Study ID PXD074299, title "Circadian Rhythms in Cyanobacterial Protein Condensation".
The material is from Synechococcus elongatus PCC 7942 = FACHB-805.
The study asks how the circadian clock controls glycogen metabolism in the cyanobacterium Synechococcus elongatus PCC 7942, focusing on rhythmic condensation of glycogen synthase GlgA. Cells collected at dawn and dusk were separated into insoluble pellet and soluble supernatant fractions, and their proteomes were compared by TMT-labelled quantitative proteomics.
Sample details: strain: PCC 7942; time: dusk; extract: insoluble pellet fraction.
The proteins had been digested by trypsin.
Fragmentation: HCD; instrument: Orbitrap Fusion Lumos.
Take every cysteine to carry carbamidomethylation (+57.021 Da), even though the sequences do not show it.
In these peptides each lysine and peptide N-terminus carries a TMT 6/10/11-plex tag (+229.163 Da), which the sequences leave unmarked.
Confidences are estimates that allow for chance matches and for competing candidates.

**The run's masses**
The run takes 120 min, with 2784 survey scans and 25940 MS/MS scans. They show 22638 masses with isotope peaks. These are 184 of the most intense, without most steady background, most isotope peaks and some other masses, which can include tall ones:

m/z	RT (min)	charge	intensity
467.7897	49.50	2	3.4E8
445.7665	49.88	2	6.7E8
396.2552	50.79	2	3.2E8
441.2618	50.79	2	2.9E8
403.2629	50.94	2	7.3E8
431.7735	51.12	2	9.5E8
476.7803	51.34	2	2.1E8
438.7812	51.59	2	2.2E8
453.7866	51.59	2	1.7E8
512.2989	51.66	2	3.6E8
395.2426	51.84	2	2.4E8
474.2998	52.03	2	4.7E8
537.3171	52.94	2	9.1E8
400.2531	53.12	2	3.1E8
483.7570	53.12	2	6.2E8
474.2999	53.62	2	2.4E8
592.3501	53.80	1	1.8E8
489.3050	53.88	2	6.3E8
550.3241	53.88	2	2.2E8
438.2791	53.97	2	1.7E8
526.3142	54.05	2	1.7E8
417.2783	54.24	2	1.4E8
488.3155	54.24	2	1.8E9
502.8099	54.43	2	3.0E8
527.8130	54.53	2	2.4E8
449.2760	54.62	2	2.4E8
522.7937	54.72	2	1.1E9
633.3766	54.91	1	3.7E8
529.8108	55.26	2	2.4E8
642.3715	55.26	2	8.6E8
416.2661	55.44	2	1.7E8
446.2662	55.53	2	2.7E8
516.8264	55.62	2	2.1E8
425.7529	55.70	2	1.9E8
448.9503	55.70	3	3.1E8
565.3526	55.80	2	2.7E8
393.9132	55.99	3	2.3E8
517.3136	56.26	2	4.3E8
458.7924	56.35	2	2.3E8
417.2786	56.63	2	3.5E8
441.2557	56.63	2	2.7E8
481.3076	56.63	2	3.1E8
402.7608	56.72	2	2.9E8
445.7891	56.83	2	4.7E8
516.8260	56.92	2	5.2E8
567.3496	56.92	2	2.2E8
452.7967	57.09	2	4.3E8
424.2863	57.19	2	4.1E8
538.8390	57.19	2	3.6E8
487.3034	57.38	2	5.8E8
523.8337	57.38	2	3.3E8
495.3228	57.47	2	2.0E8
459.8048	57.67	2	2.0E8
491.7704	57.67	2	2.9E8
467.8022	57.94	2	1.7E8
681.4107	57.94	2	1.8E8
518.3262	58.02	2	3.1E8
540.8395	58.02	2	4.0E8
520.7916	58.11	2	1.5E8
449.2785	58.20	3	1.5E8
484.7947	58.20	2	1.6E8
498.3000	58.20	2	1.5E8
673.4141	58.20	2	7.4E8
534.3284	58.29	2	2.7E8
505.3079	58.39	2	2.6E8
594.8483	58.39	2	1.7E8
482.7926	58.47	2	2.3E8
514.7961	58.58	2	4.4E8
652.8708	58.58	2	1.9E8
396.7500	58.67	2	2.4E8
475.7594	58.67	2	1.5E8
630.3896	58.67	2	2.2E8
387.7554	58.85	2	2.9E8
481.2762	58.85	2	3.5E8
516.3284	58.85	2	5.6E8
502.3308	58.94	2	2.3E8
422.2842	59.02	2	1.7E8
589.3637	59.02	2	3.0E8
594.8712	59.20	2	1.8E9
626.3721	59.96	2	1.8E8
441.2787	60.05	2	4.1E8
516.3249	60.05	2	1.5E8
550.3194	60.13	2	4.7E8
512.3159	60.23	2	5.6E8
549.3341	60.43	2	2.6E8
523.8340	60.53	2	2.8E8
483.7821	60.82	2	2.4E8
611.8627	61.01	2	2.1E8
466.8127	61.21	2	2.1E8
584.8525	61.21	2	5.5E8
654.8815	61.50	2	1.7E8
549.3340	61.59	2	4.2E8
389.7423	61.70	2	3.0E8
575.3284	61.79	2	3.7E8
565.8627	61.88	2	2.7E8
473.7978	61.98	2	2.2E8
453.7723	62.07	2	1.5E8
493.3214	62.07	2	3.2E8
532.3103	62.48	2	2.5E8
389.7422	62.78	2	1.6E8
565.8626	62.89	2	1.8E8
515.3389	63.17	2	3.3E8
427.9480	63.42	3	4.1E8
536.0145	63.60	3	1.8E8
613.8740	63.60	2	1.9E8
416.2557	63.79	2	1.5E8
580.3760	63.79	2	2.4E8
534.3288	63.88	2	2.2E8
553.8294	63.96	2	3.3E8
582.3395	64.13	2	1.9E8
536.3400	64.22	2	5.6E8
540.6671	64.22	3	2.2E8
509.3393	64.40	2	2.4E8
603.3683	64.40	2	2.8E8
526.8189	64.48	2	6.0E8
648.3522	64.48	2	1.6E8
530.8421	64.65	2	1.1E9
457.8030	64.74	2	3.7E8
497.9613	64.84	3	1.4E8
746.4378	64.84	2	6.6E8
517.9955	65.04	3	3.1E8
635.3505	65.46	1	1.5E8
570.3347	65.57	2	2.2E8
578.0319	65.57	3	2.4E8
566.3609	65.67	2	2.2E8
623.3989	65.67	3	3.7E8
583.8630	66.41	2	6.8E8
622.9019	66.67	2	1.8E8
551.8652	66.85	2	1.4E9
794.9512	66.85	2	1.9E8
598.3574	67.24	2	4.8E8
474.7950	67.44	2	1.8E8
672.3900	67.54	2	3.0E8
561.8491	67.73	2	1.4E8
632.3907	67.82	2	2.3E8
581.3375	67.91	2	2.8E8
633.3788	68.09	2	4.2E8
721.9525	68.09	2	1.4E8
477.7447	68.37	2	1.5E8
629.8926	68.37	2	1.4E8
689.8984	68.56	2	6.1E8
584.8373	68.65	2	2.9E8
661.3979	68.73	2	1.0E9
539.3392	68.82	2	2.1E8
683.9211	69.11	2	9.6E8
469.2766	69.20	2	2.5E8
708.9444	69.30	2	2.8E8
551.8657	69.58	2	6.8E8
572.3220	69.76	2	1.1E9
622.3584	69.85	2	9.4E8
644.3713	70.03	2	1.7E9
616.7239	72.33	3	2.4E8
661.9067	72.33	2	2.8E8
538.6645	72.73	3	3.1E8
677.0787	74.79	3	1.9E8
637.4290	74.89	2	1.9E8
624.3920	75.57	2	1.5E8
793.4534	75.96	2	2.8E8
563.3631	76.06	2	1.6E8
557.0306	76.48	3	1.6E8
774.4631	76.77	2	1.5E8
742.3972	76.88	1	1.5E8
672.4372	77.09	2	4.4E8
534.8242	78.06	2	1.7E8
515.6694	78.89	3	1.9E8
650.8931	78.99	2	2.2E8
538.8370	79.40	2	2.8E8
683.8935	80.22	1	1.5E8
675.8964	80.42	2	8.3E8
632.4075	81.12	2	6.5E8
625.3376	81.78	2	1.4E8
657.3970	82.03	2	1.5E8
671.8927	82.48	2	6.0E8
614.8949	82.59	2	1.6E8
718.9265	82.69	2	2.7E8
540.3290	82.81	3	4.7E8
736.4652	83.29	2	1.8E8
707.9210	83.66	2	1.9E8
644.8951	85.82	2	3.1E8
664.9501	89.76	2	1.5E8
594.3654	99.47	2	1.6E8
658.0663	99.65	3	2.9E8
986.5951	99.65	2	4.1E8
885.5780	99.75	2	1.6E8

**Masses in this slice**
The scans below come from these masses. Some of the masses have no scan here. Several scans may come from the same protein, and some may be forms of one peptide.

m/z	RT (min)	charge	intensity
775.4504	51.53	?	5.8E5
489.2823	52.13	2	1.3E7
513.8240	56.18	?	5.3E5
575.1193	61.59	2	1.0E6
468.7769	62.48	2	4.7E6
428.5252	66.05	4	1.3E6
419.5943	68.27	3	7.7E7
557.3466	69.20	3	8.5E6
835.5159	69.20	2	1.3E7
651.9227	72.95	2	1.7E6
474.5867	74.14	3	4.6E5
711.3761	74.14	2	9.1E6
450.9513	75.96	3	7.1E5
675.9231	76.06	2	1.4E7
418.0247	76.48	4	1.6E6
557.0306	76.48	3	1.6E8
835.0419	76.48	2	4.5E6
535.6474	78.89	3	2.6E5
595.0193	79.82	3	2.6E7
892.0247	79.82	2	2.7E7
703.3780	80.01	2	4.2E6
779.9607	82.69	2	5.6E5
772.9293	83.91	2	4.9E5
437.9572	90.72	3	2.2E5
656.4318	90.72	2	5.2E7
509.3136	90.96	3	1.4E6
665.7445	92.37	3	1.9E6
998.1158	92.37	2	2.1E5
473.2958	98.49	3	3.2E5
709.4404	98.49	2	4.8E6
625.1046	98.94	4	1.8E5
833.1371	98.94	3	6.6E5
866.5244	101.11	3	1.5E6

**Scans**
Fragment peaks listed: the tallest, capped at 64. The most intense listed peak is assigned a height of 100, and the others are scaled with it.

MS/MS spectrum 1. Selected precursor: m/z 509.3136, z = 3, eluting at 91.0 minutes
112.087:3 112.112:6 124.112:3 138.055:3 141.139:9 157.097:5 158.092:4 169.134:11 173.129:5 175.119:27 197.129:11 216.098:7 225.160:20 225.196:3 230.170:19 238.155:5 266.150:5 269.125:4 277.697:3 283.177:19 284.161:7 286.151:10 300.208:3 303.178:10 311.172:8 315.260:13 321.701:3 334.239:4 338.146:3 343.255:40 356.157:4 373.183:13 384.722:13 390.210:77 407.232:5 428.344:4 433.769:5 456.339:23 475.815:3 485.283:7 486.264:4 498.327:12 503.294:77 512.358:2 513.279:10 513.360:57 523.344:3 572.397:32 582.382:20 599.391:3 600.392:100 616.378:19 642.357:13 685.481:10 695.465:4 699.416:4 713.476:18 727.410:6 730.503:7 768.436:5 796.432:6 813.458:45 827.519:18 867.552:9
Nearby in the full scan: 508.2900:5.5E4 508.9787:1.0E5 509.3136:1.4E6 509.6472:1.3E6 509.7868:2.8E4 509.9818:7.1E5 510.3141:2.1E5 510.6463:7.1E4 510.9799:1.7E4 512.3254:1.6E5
Possible identities: unknown

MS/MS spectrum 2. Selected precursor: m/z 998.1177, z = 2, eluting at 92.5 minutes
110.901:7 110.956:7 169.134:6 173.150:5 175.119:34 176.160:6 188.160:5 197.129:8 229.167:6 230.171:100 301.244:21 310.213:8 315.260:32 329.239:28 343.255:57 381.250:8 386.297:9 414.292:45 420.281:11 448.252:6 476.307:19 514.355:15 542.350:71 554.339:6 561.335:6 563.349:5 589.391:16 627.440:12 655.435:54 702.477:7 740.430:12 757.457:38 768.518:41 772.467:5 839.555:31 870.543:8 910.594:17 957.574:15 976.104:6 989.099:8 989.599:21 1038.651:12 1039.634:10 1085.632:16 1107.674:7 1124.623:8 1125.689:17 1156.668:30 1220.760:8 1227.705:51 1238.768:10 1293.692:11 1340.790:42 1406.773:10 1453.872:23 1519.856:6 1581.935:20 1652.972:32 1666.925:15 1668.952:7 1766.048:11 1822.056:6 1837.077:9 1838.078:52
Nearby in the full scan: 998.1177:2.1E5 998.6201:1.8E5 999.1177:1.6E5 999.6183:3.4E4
Possible identities: {"LAQLLAAQSIPVLATTR": "90%"}
Fragment matches:
intact tag	230.171
b3	542.350
b1	343.255
b4	655.435
y12	1227.705
b2	414.292
y13	1340.790
b5	768.518
y7	757.457
y1	175.119
y16	1652.972
a1	315.260
b6	839.555
y11	1156.668
y14	1453.872
precursor-17(2+)	989.599
y15	1581.935
b7	910.594
b9	1125.689
y10	1085.632
y9	957.574
a3	514.355
b8	1038.651
a4	627.440
y7-17	740.430
b10	1238.768
a2	386.297
b10-18	1220.760
internal PV	197.129
internal IPV	310.213
precursor-18(2+)	989.099
y8	870.543
internal PVLA	381.250
b9-18	1107.674
y4	448.252
y5	561.335
internal PV-28	169.134

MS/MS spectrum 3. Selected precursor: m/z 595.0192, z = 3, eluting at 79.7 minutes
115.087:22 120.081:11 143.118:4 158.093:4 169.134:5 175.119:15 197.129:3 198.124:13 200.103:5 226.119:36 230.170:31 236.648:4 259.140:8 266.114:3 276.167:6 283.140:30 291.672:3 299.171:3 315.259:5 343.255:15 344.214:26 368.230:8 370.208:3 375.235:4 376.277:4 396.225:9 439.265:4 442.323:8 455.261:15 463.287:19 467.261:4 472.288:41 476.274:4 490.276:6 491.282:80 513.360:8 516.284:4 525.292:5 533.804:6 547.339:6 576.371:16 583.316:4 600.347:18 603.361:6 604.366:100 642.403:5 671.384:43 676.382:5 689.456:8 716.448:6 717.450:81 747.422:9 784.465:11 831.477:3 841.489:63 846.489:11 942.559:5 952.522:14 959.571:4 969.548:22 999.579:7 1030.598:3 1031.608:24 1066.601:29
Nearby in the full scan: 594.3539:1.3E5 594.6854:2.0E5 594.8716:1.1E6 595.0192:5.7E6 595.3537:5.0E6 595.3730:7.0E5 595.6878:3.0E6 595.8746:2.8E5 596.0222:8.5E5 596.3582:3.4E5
Possible identities: {"NFLLPQGLAQPVTR": "99%"}
Fragment matches:
b3	604.366
b4	717.450
b2	491.282
y8	841.489
y6	671.384
y4	472.288
internal PQ	226.119
intact tag	230.170
internal PQG	283.140
y10	1066.601
b1	344.214
y9	969.548
a2	463.287
y5	600.347
a3	576.371
y4-17	455.261
y1	175.119
y9-17	952.522
internal PQ-28	198.124
imm. F	120.081
y7	784.465
internal LPQG	396.225
y2-17	259.140
a4	689.456
b7	999.579
y2	276.167
y10(2+)	533.804
internal AQ	200.103
y10-17(2+)	525.292
internal PV-28	169.134
b6	942.559
internal PQGLA	467.261
y3	375.235
y9-18(2+)	476.274
y4(2+)	236.648
y1-17	158.093
y5-17	583.316
internal QGL	299.171
internal PV	197.129
internal QGLA	370.208
y5-18(2+)	291.672
Likely co-fragmented peptide: LVAEGNK, charge 2, m/z 594.87; its peaks: y1 376.277, b2 442.323, b3 513.360, y3 547.339, b4 642.403, y4 676.382, y5 747.422, y6 846.489

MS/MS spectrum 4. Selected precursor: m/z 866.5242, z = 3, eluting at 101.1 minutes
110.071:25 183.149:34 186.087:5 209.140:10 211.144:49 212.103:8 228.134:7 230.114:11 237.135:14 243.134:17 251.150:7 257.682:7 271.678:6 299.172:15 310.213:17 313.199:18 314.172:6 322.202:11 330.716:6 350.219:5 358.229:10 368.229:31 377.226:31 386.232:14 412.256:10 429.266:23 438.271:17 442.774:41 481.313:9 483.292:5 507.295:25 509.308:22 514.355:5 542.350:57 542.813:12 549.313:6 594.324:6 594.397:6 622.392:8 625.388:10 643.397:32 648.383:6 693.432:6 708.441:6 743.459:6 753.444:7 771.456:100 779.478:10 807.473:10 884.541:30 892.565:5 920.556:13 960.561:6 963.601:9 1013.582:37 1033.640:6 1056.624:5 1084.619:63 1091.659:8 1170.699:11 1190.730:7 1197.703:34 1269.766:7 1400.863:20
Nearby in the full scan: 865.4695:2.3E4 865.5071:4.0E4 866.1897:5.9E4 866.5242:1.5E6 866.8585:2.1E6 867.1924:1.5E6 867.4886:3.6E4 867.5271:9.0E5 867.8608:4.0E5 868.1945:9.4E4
Possible identities: {"QAITQLEALPLVQAIANLLHVL": "99%"}
Fragment matches:
b5	771.456
b8	1084.619
b3	542.350
internal LP	211.144
b7	1013.582
internal LP-28	183.149
b9	1197.703
b4	643.397
y3	368.229
b6	884.541
imm. H	110.071
b2	429.266
internal PLVQA	509.308
y13	1400.863
internal LE	243.134
internal PLV	310.213
y8-17(2+)	438.271
internal VQA	299.172
internal HV	237.135
internal TQ	230.114
b4-18	625.388
internal LVQA	412.256
y7	779.478
b1	358.229
internal HV-28	209.140
y9	963.601
y4	481.313
internal TQ-18	212.103
internal PLVQAI	622.392
y10	1091.659
b5-18	753.444
internal VQ	228.134
internal LH	251.150
y11	1190.730
y6	708.441
a5	743.459
internal LEA	314.172
y5	594.397
y3-18	350.219
a8	1056.624
y8	892.565
internal AN	186.087
a3	514.355

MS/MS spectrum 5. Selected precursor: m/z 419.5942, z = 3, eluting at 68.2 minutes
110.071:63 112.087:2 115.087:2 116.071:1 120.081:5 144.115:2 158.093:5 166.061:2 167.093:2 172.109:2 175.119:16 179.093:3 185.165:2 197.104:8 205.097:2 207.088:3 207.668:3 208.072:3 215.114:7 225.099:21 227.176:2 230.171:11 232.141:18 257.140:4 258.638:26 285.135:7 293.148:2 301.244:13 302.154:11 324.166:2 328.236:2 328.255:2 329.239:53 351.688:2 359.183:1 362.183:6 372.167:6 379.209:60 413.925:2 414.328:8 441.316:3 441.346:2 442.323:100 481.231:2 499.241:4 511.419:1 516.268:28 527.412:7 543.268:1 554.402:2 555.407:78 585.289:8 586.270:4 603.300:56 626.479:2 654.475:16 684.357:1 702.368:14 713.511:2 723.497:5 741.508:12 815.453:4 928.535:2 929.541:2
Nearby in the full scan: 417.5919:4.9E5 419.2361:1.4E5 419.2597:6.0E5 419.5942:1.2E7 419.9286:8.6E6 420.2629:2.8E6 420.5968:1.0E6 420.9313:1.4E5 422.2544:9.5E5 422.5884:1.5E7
Possible identities: {"VILVSHFGR": "99%"}
Fragment matches:
b2	442.323
b3	555.407
imm. H	110.071
y3	379.209
y5	603.300
b1	329.239
y4	516.268
y4(2+)	258.638
internal SH	225.099
y2	232.141
y1	175.119
b4	654.475
y6	702.368
a1	301.244
b5	741.508
y5(2+)	302.154
intact tag	230.171
a2	414.328
y5-18	585.289
internal SH-28	197.104
a3	527.412
y2-17	215.114
internal HF	285.135
y3-17	362.183
internal SHF	372.167
y1-17	158.093
imm. F	120.081
b5-18	723.497
internal HF-28	257.140
y4-17	499.241
y7	815.453
y5-17	586.270
internal SH-18	207.088
imm. R-17	112.087
y5-18(2+)	293.148
y6(2+)	351.688
a4	626.479
a5	713.511
internal FG	205.097
internal IL	227.176
internal VSH	324.166
y8	928.535
y6-18	684.357

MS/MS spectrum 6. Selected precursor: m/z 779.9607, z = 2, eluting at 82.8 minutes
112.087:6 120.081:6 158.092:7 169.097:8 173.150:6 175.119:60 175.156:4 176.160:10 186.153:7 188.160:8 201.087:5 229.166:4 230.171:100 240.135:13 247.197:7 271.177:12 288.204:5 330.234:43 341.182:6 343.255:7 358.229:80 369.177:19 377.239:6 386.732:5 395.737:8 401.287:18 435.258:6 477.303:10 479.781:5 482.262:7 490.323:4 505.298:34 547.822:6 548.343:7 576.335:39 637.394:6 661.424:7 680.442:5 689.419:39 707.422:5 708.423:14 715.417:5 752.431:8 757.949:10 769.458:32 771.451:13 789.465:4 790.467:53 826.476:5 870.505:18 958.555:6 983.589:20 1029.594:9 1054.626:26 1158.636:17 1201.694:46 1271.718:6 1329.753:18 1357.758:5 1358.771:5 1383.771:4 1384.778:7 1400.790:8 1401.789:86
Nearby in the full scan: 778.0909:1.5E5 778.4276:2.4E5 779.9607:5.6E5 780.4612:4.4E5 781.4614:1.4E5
Possible identities: {"QFALTPAAELLR": "99%"}
Fragment matches:
intact tag	230.171
b1	358.229
y1	175.119
b5	790.467
y11	1201.694
a1	330.234
b4	689.419
b3	576.335
b2	505.298
y7	769.458
y10	1054.626
y9	983.589
internal PAAE	369.177
y8	870.505
y3	401.287
b9	1158.636
internal PAA	240.135
precursor-17(2+)	771.451
y2-17	271.177
a2	477.303
b8	1029.594
y7-17	752.431
internal PA	169.097
y1-17	158.092
a4	661.424
internal PAAEL	482.262
a3	548.343
b7	958.555
imm. R-17	112.087
internal TPAA	341.182
imm. F	120.081
b10	1271.718
internal AE	201.087
y2	288.204

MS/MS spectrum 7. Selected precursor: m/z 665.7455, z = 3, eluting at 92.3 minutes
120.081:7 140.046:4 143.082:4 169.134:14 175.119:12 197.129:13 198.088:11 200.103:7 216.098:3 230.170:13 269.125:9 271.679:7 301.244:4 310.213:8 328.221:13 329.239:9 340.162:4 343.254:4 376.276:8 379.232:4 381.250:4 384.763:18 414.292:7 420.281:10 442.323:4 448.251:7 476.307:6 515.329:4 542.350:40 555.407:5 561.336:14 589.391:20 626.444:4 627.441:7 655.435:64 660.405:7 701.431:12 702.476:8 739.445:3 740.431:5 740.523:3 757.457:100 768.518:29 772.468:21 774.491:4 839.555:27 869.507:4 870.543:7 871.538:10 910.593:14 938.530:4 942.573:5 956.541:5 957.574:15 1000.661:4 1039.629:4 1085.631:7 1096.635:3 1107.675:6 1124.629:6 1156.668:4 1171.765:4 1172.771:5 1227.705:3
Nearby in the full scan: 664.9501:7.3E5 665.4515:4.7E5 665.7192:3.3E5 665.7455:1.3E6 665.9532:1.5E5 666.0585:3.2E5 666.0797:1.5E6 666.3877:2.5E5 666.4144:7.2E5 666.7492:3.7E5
The same neutral mass as scan 2, at another charge and at about the same time. Shared peaks include scan 2's y4, y5, y7, y8, y9, y10, y11 and y12.
Possible identities: {"LAQLLAAQSIPVLATTR": "99%"}
Fragment matches:
y7	757.457
b4	655.435
b3	542.350
b5	768.518
b6	839.555
y9	957.574
b7	910.593
internal PV-28	169.134
y5	561.336
internal PV	197.129
intact tag	230.170
y1	175.119
internal QS-18	198.088
internal IPV	310.213
b2	414.292
y10	1085.631
internal AQ	200.103
y4	448.251
y6	660.405
y8	870.543
a4	627.441
b9-18	1107.675
y7-17	740.431
internal PVLA	381.250
y11	1156.668
b1	343.254
internal AA	143.082
y7(2+)	379.232
a5	740.523
y7-18	739.445
internal QS	216.098
y12	1227.705
Likely co-fragmented peptide: VLLALVDK, charge 2, m/z 664.95; its peaks: y1 376.276, b2 442.323, b3 555.407, b4 626.444, y5 774.491, y7 1000.661

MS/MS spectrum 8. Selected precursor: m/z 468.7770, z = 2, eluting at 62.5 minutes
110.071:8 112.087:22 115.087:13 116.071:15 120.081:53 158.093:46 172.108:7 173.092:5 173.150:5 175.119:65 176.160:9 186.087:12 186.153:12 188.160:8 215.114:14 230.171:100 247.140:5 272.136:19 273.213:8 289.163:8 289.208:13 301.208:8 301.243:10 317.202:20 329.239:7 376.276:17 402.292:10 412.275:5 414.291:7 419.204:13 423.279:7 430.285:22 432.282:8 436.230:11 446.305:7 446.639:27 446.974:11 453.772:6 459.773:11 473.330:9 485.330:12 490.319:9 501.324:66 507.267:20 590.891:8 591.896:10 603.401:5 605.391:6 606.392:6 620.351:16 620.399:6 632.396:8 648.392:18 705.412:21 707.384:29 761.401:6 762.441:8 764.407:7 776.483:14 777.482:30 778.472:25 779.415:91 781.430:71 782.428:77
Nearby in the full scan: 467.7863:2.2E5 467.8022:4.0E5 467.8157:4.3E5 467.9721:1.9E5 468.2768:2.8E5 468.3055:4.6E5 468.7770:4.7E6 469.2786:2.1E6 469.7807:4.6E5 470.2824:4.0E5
Possible identities: {"SLAFGGR": "99%"}
Fragment matches:
intact tag	230.171
b3	501.324
y1	175.119
imm. F	120.081
y1-17	158.093
b2	430.285
imm. R-17	112.087
b5	705.412
b1	317.202
y5	507.267
y3-17	272.136
b4	648.392
y6	620.351
y2-17	215.114
a1	289.208
y4-17	419.204
y4	436.230
precursor-18(2+)	459.773
a2	402.292
a3	473.330
b6	762.441
y3	289.163
a4	620.399
b2-18	412.275

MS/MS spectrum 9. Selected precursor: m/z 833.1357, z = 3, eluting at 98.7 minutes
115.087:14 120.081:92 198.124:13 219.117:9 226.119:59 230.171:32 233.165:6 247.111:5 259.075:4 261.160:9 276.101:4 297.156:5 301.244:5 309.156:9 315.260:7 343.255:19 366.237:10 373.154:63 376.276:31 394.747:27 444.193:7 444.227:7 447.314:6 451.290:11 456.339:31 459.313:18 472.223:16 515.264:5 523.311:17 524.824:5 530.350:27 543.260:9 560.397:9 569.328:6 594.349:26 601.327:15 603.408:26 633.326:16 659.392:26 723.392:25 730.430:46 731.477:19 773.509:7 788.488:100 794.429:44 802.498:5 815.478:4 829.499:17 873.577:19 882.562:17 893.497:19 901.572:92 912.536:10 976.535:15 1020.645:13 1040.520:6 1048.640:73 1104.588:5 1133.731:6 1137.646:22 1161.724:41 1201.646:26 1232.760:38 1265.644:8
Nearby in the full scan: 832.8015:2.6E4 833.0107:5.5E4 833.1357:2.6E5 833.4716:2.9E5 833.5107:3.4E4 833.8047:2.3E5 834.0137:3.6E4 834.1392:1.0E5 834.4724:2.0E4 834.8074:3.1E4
Possible identities: {"LLFQGLFLAPQM(+15.99)VAEAM(+15.99)K": "99%"}
Fragment matches:
b5	788.488
b6	901.572
imm. F	120.081
b7	1048.640
internal PQM(+15.99)	373.154
internal PQ	226.119
y5-64	730.430
y5	794.429
b8	1161.724
b9	1232.760
intact tag	230.171
b2	456.339
y1	376.276
y3-64	530.350
y3	594.349
y9-64	1201.646
b3	603.408
y4-64	659.392
y4	723.392
a6	873.577
b1	343.255
y6	893.497
y2-64	459.313
y6-64	829.499
y2	523.311
internal PQM(+15.99)V	472.223
y9(2+)	633.326
y7-64	976.535
y9-64(2+)	601.327
a7	1020.645
internal PQ-28	198.124
internal LF	261.160
internal M(+15.99)V-28	219.117
internal PQM(+15.99)VA	543.260
y9	1265.644
internal APQM(+15.99)	444.193
a1	315.260
internal LF-28	233.165
a8	1133.731
internal M(+15.99)V	247.111
internal APQ	297.156
y8-64	1104.588
internal QM(+15.99)	276.101

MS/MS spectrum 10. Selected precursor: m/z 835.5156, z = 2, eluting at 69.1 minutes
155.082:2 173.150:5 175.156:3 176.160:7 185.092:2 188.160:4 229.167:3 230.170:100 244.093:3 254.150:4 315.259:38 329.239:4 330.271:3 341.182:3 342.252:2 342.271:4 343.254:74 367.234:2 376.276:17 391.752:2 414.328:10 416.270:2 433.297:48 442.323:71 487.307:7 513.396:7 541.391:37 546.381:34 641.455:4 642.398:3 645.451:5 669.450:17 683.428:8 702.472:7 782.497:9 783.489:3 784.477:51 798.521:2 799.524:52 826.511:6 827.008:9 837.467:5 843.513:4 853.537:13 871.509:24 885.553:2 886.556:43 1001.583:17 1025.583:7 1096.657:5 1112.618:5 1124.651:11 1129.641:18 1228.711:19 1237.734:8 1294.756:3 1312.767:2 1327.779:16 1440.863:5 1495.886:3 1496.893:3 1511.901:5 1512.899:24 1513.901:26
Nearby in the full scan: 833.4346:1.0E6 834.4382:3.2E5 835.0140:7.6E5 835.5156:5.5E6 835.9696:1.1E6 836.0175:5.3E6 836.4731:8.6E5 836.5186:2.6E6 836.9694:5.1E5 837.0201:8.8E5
Possible identities: {"IVVQDSPGVIGK": "99%"}
Fragment matches:
intact tag	230.170
b1	343.254
b2	442.323
y6	799.524
b5	784.477
y2	433.297
y7	886.556
a1	315.259
b3	541.391
y3	546.381
b6	871.509
y10	1228.711
y9	1129.641
b4	669.450
y1	376.276
y8	1001.583
y11	1327.779
b9	1124.651
a2	414.328
precursor-17(2+)	827.008
y6-17	782.497
b10	1237.734
a3	513.396
y5	702.472
b8	1025.583
precursor-18(2+)	826.511
y4	645.451
a9	1096.657
y9-17	1112.618
a6	843.513
a4	641.455
internal PGV	254.150
internal SPGV	341.182
internal QD	244.093
b11	1294.756
y6-17 13C	783.489
internal PGVI	367.234
y6-17(2+)	391.752
y2-17	416.270
internal SP	185.092
internal PG	155.082

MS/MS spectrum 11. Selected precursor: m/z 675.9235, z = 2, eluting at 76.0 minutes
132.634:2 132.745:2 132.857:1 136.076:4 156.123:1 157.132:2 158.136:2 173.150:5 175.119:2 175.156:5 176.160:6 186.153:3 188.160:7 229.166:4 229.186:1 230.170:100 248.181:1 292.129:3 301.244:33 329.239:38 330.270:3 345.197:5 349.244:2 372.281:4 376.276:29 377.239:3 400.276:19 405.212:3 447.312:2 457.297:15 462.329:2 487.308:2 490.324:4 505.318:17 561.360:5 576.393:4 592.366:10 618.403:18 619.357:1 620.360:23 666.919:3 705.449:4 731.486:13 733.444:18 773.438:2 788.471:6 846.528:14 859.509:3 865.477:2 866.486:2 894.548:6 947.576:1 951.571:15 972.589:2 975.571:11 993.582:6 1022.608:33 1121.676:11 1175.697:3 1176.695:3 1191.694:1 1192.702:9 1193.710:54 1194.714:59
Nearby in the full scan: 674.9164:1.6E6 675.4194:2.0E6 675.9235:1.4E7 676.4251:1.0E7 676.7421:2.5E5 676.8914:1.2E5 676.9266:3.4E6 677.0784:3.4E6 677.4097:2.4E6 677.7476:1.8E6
Possible identities: {"VAGYLLEK": "99%"}
Fragment matches:
intact tag	230.170
b1	329.239
a1	301.244
y7	1022.608
y1	376.276
b4	620.360
b2	400.276
y3	618.403
b5	733.444
y2	505.318
y6	951.571
b3	457.297
b6	846.528
y4	731.486
b7	975.571
a4	592.366
y5	894.548
a2	372.281
a5	705.449
imm. Y	136.076
precursor-18(2+)	666.919
internal AGY	292.129
internal AGYL	405.212
y2-18	487.308
a7	947.576

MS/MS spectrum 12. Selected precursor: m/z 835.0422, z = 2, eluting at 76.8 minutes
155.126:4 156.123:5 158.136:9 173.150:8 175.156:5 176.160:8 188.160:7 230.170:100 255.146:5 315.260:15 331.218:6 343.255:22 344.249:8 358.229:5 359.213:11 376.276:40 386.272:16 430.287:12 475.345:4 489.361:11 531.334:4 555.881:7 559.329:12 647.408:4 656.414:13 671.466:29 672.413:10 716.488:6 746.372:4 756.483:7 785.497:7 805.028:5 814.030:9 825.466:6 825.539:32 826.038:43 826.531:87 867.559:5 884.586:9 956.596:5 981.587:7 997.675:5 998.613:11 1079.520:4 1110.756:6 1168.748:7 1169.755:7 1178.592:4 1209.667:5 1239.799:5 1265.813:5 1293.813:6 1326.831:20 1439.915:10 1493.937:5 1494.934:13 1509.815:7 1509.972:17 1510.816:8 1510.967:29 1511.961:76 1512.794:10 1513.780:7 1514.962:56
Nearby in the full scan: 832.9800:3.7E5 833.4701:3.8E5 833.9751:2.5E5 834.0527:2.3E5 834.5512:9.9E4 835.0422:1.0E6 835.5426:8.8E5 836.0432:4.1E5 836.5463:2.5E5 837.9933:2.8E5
Possible identities: {"LSELLGRPVVK": "99%"}
Fragment matches:
intact tag	230.170
precursor-17(2+)	826.531
precursor-18(2+)	826.038
y1	376.276
y4	671.466
b1	343.255
y10	1326.831
a1	315.260
b2	430.287
b3	559.329
b7	998.613
b4	672.413
y6	884.586
y8(2+)	555.881
b5	785.497
b7-17	981.587
b10	1293.813
y8	1110.756
y7	997.675
y9	1239.799
y6-17	867.559
a10	1265.813
a3	531.334
y2	475.345
b10(2+)	647.408

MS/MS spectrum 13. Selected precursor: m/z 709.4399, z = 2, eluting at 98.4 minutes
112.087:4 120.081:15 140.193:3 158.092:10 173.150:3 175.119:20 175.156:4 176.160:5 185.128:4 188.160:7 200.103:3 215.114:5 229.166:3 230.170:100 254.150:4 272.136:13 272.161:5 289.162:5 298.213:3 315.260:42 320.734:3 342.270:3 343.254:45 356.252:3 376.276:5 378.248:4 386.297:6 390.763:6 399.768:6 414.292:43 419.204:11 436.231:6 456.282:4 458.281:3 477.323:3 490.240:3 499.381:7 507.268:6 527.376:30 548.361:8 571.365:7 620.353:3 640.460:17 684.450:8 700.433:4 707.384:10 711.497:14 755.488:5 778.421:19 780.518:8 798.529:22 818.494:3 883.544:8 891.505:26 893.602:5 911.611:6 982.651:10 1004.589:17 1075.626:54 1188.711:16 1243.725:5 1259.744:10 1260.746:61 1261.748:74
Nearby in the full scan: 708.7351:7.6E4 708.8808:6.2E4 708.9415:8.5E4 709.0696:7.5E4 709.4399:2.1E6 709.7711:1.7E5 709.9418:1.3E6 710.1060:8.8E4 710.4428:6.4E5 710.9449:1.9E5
Against scan 8, the neutral mass is about 481.33 Da heavier. The peaks in common include scan 8's y1, y3, y4, y5 and y6. Shifted by that mass: scan 8's b1 to 798.529 (b6 here), b2 to 911.611 (b7 here), b3 to 982.651 (b8 here).
Possible identities: {"IAILASLAFGGR": "99%"}
Fragment matches:
intact tag	230.170
y11	1075.626
b1	343.254
b2	414.292
a1	315.260
b3	527.376
y9	891.505
b6	798.529
y1	175.119
y8	778.421
b4	640.460
y10	1004.589
imm. F	120.081
b5	711.497
y3-17	272.136
y4-17	419.204
y1-17	158.092
b8	982.651
y7	707.384
b6-18	780.518
a3	499.381
b7	911.611
y4	436.231
y5	507.268
a2	386.297
y2-17	215.114
y3	289.162
b7-18	893.602
internal LAS	272.161
internal AI	185.128
imm. R-17	112.087
precursor-18(2+)	700.433
internal LAS-18	254.150
y5-17	490.240
internal AIL	298.213
y6	620.353
Likely co-fragmented peptide: EVLIAQIAGAINGVATK, charge 3, m/z 709.44; its peaks: y1 376.276, b2 458.281, y2 477.323, y3 548.361, b3 571.365, b4 684.450, b5 755.488, y6 818.494, b6 883.544

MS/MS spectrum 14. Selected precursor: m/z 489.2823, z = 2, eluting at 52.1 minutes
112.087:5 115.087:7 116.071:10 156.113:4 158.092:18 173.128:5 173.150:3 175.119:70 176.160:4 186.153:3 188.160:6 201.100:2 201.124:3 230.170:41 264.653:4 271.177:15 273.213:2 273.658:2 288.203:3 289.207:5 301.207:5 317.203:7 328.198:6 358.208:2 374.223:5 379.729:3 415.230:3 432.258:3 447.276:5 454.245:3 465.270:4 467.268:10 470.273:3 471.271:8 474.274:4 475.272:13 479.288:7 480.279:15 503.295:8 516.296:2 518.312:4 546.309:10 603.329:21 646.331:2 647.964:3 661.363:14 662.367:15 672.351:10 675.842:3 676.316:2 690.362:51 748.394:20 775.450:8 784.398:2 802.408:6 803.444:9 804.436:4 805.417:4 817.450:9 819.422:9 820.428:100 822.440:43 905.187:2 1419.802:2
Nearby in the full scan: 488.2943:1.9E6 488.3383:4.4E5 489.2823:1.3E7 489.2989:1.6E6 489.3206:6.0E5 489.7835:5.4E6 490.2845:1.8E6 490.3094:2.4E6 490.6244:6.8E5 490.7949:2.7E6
Possible identities: {"SGTAGSLR": "99%"}
Fragment matches:
y1	175.119
b6	690.362
intact tag	230.170
b5	603.329
y1-17	158.092
precursor-18(2+)	480.279
y2-17	271.177
a6	662.367
y7	661.363
b3	475.272
b6-18	672.351
b4	546.309
b7	803.444
a7	775.450
y5	503.295
b1	317.203
a1	289.207
a3	447.276
imm. R-17	112.087
b2	374.223
internal SL-28	173.128
a4	518.312
b7 13C	804.436
y2	288.203
internal SL	201.124
y4	432.258
y4-17	415.230
y3-17	358.208

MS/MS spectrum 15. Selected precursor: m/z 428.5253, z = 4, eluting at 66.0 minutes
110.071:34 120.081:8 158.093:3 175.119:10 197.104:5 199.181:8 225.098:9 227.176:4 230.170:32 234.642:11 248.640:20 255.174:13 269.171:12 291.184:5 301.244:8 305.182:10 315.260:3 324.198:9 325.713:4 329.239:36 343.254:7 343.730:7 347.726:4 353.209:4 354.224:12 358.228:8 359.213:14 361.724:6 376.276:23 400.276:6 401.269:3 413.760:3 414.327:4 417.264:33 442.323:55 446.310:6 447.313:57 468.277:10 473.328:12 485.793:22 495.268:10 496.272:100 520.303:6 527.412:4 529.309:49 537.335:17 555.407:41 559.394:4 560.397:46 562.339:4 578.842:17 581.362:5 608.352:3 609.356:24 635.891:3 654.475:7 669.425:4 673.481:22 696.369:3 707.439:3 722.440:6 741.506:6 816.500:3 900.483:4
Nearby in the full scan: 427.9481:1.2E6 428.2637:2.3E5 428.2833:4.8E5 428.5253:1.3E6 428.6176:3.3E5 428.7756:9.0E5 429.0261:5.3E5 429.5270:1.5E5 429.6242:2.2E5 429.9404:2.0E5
Relative to scan 5, this peptide measures about 454.31 Da heavier. Recurring here: that scan's b1, b2, b3, b4 and b5. Moved by the same mass, divided by the ion's charge: that scan's y4(2+) to 485.793 (y6(2+) here), y5(2+) to 529.309 (y7(2+) here), y6(2+) to 578.842 (y8(2+) here).
Possible identities: {"VILVSHFGRPK": "99%"}
Fragment matches:
b2	442.323
y7(2+)	529.309
b3	555.407
b1	329.239
imm. H	110.071
y5(2+)	417.264
intact tag	230.170
y1	376.276
y6(2+)	485.793
y8(2+)	578.842
y2	473.328
y6(3+)	324.198
internal SH	225.098
a1	301.244
imm. F	120.081
internal IL-28	199.181
y4(2+)	343.730
b4	654.475
b5	741.506
y7-18(2+)	520.303
internal SH-28	197.104
a2	414.327
y7(3+)	353.209
y4-17	669.425
a3	527.412
internal IL	227.176
y5-17	816.500

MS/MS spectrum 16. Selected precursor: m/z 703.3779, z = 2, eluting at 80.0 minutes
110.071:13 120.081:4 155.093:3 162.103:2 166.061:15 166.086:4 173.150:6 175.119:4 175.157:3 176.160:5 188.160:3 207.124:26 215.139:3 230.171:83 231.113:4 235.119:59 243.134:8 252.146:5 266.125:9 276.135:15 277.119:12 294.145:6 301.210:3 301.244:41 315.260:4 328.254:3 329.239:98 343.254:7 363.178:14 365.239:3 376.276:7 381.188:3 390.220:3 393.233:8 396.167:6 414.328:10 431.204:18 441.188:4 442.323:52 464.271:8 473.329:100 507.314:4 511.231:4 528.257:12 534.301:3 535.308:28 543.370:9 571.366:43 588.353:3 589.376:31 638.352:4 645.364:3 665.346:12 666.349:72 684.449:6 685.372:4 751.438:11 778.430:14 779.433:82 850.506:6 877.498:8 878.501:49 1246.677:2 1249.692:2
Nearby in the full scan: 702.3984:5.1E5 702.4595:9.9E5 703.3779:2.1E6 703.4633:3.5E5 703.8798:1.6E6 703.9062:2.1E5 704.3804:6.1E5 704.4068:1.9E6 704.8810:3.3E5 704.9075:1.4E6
Possible identities: {"YAAMLVPHQF": "99%"}
Fragment matches:
intact tag	230.171
b5	779.433
b4	666.349
b6	878.501
b3	535.308
y3	431.204
y2-18	276.135
internal PHQ	363.178
imm. H	110.071
y2-17	277.119
y4	528.257
a5	751.438
b2	464.271
b1	393.233
y2	294.145
a6	850.506
a4	638.352
y4-17	511.231
y1	166.086
imm. F	120.081
a3	507.314
a1	365.239

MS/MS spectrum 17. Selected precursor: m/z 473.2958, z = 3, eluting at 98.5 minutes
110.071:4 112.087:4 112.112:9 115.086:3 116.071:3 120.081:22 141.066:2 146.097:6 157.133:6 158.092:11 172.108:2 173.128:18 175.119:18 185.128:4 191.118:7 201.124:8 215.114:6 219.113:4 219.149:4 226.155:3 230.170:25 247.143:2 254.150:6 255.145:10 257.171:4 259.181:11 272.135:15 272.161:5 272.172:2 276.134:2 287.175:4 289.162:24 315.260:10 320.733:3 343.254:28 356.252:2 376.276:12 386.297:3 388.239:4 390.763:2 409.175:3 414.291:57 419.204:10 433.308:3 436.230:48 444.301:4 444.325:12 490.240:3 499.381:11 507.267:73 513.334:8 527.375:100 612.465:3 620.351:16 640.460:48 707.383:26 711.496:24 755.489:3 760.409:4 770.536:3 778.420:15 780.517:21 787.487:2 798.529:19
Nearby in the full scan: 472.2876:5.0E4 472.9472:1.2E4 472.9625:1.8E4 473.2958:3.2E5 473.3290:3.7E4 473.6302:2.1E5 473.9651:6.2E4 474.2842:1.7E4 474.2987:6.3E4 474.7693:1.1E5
The same neutral mass as scan 13, at another charge and at about the same time. Recurring here: scan 13's b6, y1, y3, y4, y5, y6, y7 and y8.
Possible identities: {"IAILASLAFGGR": "99%"}
Fragment matches:
b3	527.375
y5	507.267
b2	414.291
y4	436.230
b4	640.460
b1	343.254
y7	707.383
intact tag	230.170
b5	711.496
y3	289.162
imm. F	120.081
b6-18	780.517
b6	798.529
internal SL-28	173.128
y1	175.119
y6	620.351
y8	778.420
y3-17	272.135
a3	499.381
y1-17	158.092
a1	315.260
y4-17	419.204
internal SL	201.124
internal AF-28	191.118
internal LAS-18	254.150
y2-17	215.114
internal AI-28	157.133
internal LAS	272.161
internal AI	185.128
internal AF	219.113
y8-18	760.409
imm. R-17	112.087
a2	386.297
y5-17	490.240
a6	770.536
a4	612.465
internal AFG	276.134

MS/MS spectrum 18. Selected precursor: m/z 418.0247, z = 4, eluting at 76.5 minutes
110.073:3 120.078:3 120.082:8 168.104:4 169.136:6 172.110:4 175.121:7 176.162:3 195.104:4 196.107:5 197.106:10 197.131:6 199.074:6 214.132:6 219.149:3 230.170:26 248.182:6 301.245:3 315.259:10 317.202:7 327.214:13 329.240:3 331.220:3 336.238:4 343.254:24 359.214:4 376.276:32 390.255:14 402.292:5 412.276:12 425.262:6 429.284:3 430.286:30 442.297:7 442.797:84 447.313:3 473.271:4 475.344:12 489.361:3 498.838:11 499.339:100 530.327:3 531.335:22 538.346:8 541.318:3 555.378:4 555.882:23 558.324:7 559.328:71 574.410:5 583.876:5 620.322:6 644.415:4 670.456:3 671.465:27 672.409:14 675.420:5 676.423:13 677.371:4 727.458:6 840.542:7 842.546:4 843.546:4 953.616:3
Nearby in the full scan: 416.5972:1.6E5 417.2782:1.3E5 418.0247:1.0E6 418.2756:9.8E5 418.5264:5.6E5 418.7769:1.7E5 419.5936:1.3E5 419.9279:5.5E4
The same neutral mass as scan 12, at another charge and at about the same time. The peaks in common include scan 12's b1, b2, b3, b4, y1, y2, y4 and y8(2+).
Possible identities: {"LSELLGRPVVK": "99%"}
Fragment matches:
y7(2+)	499.339
y6(2+)	442.797
b3	559.328
y1	376.276
b2	430.286
y4	671.465
intact tag	230.170
b1	343.254
y8(2+)	555.882
a3	531.335
b4	672.409
internal LGR	327.214
y2	475.344
b2-18	412.276
a1	315.259
internal GR	214.132
internal PV-28	169.136
internal PV	197.131
a2	402.292
y3	574.410
y4(2+)	336.238
a4	644.415
b3-18	541.318

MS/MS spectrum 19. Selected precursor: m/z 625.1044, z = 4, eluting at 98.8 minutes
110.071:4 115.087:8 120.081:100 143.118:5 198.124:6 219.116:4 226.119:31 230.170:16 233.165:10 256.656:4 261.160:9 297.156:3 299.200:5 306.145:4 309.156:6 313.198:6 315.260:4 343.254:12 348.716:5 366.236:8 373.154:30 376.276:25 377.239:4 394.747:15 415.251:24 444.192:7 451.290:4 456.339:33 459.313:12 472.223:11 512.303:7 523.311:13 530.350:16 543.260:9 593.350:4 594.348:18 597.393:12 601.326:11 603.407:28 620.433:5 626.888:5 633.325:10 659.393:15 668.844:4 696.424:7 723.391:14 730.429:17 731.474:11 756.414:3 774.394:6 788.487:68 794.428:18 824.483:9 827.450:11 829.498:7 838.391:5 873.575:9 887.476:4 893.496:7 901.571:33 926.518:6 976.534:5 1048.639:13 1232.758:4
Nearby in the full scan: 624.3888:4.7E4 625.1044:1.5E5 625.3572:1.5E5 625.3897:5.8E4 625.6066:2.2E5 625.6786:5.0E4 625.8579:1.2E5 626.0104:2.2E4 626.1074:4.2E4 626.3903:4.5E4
The same neutral mass as scan 9, at another charge and at about the same time. The peaks in common include that scan's b9, y1, y2, y3, y4, y5, y6 and y9(2+).
Possible identities: {"LLFQGLFLAPQM(+15.99)VAEAM(+15.99)K": "99%"}
Fragment matches:
imm. F	120.081
b5	788.487
b6	901.571
b2	456.339
internal PQ	226.119
internal PQM(+15.99)	373.154
b3	603.407
y1	376.276
y5	794.428
y3	594.348
y5-64	730.429
y3-64	530.350
intact tag	230.170
y4-64	659.393
y4	723.391
b7	1048.639
y2	523.311
y2-64	459.313
b1	343.254
internal PQM(+15.99)V	472.223
y9-64(2+)	601.326
y9(2+)	633.325
internal LF-28	233.165
internal PQM(+15.99)VA	543.260
a6	873.575
internal LF	261.160
y6	893.496
y6-64	829.498
internal APQM(+15.99)	444.192
internal PQ-28	198.124
y7-64	976.534
b9	1232.758
a1	315.260
y10(2+)	668.844
internal APQ	297.156

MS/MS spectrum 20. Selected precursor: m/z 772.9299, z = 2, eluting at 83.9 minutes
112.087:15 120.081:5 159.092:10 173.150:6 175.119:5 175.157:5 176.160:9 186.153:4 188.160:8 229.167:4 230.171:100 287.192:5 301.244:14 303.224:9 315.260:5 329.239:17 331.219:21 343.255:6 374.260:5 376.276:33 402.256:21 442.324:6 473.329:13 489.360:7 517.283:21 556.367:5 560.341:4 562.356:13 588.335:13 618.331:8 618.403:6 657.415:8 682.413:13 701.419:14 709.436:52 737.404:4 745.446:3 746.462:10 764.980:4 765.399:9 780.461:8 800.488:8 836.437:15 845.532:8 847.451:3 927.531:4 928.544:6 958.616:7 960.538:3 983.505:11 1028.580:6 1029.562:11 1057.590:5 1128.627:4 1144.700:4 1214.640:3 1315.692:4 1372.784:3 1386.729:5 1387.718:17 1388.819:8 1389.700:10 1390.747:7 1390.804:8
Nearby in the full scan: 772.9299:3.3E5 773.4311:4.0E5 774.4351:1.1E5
Possible identities: {"TADTFAFWK": "99%"}
Fragment matches:
intact tag	230.171
y1	376.276
b1	331.219
b3	517.283
b2	402.256
b6	836.437
y2	562.356
b7	983.505
imm. W	159.092
b5	765.399
a1	303.224
b4	618.331
y4	780.461
y6	1028.580
imm. F	120.081
a2	374.260
y5	927.531
a5	737.404
y8	1214.640
Likely co-fragmented peptide: TAWLVQELK, charge 2, m/z 773.47; its peaks: y2 489.360, b3 588.335, y3 618.403, b4 701.419, y4 746.462, b5 800.488, y5 845.532, b6 928.544, y6 958.616, b7 1057.590, y7 1144.700

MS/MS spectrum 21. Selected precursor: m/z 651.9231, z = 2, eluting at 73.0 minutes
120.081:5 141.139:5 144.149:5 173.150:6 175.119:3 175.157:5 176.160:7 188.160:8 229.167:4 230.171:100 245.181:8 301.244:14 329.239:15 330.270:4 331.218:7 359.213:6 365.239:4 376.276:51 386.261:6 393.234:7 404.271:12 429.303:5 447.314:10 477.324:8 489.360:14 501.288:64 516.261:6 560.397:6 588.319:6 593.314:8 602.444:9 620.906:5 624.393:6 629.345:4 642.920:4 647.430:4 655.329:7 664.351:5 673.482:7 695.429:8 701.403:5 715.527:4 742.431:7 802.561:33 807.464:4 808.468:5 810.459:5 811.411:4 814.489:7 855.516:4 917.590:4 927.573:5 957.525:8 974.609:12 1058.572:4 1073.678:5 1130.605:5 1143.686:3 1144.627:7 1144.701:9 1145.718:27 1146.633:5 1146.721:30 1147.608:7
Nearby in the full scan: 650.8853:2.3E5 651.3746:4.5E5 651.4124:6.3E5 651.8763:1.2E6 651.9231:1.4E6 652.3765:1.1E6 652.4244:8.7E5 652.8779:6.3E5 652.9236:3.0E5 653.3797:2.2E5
Possible identities: {"VGN(+0.98)SILLK": "99%"}
Fragment matches:
intact tag	230.171
b3	501.288
y1	376.276
y5	802.561
b1	329.239
y2	489.360
a1	301.244
y7	974.609
y3	602.444
b6	814.489
b2	386.261
b4	588.319
b5	701.403
b7	927.573
precursor-18(2+)	642.920
y6	917.590
y4	715.527

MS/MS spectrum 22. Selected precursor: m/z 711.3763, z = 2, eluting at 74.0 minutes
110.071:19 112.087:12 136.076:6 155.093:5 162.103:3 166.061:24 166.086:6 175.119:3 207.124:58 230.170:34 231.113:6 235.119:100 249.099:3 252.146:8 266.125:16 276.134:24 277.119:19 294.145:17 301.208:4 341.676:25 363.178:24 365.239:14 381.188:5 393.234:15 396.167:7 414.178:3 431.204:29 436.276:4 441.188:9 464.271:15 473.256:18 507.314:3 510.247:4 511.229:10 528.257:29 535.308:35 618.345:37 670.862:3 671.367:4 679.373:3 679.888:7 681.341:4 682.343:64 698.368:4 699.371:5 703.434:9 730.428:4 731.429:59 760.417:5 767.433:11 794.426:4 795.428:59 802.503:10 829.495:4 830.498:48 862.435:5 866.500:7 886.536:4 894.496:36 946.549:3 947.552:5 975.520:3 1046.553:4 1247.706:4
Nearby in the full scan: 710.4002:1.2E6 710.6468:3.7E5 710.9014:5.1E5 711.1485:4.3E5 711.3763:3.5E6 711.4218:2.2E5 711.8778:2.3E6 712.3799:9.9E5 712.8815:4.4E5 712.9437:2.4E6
Compared with scan 16, the neutral mass is about 16.00 Da heavier. The peaks in common include that scan's b1, b2, b3, y1, y2, y3 and y4. Shifted by that mass: that scan's b4 to 682.343, b5 to 795.428, b6 to 894.496.
Possible identities: {"YAAM(+15.99)LVPHQF": "99%"}
Fragment matches:
b4	682.343
b5	795.428
b5-64	731.429
b6-64	830.498
b4-64	618.345
b6	894.496
b3	535.308
intact tag	230.170
y4	528.257
y3	431.204
y2-18	276.134
internal PHQ	363.178
imm. H	110.071
y2-17	277.119
y2	294.145
b2	464.271
b1	393.234
a1	365.239
a5	767.433
y4-17	511.229
a6	866.500
y1	166.086
imm. Y	136.076
a2	436.276
y4-18	510.247
y3-17	414.178
precursor-64(2+)	679.373
a3	507.314

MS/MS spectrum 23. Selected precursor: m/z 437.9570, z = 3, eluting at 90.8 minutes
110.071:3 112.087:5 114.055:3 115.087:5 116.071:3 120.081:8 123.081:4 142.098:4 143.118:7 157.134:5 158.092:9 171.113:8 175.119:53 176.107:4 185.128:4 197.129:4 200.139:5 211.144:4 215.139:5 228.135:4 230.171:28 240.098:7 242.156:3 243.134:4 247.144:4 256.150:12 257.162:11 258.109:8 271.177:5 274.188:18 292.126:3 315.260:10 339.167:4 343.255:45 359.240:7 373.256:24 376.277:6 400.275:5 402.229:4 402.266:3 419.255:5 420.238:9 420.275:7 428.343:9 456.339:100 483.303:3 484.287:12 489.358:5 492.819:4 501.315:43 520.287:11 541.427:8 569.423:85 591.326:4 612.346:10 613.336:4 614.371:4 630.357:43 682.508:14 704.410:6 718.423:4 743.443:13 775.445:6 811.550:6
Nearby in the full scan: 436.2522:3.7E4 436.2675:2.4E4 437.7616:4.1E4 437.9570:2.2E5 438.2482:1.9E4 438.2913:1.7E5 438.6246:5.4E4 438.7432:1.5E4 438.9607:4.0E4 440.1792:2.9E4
Possible identities: {"LLLLEQVVR": "99%"}
Fragment matches:
b2	456.339
b3	569.423
y1	175.119
b1	343.255
y5	630.357
y4	501.315
intact tag	230.171
y3	373.256
y2	274.188
b4	682.508
y6	743.443
y4-17	484.287
y2-17	257.162
y5-18	612.346
a1	315.260
y1-17	158.092
a2	428.343
internal EQ	258.109
a3	541.427
internal EQ-18	240.098
b5	811.550
internal LE-28	215.139
internal QV-28	200.139
imm. R-17	112.087
y5-17	613.336
internal LE	243.134
internal QV	228.135
y4-18	483.303

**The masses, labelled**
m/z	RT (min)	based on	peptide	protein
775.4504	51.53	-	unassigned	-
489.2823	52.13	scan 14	SGTAGSLR	Hydroxyneurosporene-O-methyltransferase (Q31QY8)
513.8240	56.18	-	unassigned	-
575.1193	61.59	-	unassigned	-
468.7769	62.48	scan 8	SLAFGGR	Homoserine dehydrogenase (Q31LE9)
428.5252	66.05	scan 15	VILVSHFGRPK	pgk
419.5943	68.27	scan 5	VILVSHFGR	pgk
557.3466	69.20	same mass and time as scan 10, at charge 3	IVVQDSPGVIGK	Homoserine dehydrogenase (Q31LE9)
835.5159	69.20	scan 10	IVVQDSPGVIGK	Homoserine dehydrogenase (Q31LE9)
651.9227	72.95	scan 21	VGN(+0.98)SILLK	proA
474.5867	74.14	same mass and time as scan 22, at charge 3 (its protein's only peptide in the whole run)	YAAM(+15.99)LVPHQF	DUF1817 domain-containing protein (Q31P83) (rests on one peptide)
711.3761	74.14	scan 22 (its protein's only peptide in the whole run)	YAAM(+15.99)LVPHQF	DUF1817 domain-containing protein (Q31P83) (rests on one peptide)
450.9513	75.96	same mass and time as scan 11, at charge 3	VAGYLLEK	pgk
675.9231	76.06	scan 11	VAGYLLEK	pgk
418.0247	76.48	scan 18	LSELLGRPVVK	pgk
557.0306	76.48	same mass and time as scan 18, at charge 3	LSELLGRPVVK	pgk
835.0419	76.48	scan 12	LSELLGRPVVK	pgk
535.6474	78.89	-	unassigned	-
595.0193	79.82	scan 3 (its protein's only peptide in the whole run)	NFLLPQGLAQPVTR	rplI (rests on one peptide)
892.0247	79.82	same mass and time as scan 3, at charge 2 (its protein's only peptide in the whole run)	NFLLPQGLAQPVTR	rplI (rests on one peptide)
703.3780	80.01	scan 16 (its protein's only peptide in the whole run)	YAAMLVPHQF	DUF1817 domain-containing protein (Q31P83) (rests on one peptide)
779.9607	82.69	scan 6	QFALTPAAELLR	Hydroxyneurosporene-O-methyltransferase (Q31QY8)
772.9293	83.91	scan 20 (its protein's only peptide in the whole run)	TADTFAFWK	Uncharacterized FAD-dependent dehydrogenase (Q31NS7) (rests on one peptide)
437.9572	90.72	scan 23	LLLLEQVVR	Hydroxyneurosporene-O-methyltransferase (Q31QY8)
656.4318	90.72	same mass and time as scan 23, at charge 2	LLLLEQVVR	Hydroxyneurosporene-O-methyltransferase (Q31QY8)
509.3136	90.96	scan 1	unassigned	-
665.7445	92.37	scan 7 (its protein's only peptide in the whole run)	LAQLLAAQSIPVLATTR	NAD-dependent epimerase/dehydratase domain-containing protein (Q31RR5) (rests on one peptide)
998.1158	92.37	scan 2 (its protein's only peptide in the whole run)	LAQLLAAQSIPVLATTR	NAD-dependent epimerase/dehydratase domain-containing protein (Q31RR5) (rests on one peptide)
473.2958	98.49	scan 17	IAILASLAFGGR	Homoserine dehydrogenase (Q31LE9)
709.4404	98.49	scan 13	IAILASLAFGGR	Homoserine dehydrogenase (Q31LE9)
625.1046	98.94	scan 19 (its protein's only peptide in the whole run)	LLFQGLFLAPQM(+15.99)VAEAM(+15.99)K	Aluminum resistance protein-like (Q54763) (rests on one peptide)
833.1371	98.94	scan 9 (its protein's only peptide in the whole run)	LLFQGLFLAPQM(+15.99)VAEAM(+15.99)K	Aluminum resistance protein-like (Q54763) (rests on one peptide)
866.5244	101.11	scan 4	QAITQLEALPLVQAIANLLHVL	Homoserine dehydrogenase (Q31LE9)

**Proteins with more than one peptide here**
- Scans 4, 8, 10, 13 and 17: 4 peptides of Homoserine dehydrogenase (Synpcc7942_2090, Q31LE9). These scans cover residues 216-227, 372-383 and 424-445 of its 445 residues.
- Scans 5, 11, 12, 15 and 18: 4 peptides of Phosphoglycerate kinase (pgk, Q31P73). These scans cover residues 58-68, 84-94 and 171-178 of its 402 residues.
- Scans 6, 14 and 23: 3 peptides of Hydroxyneurosporene-O-methyltransferase (Synpcc7942_0499, Q31QY8). These scans cover residues 73-92 and 264-272 of its 331 residues.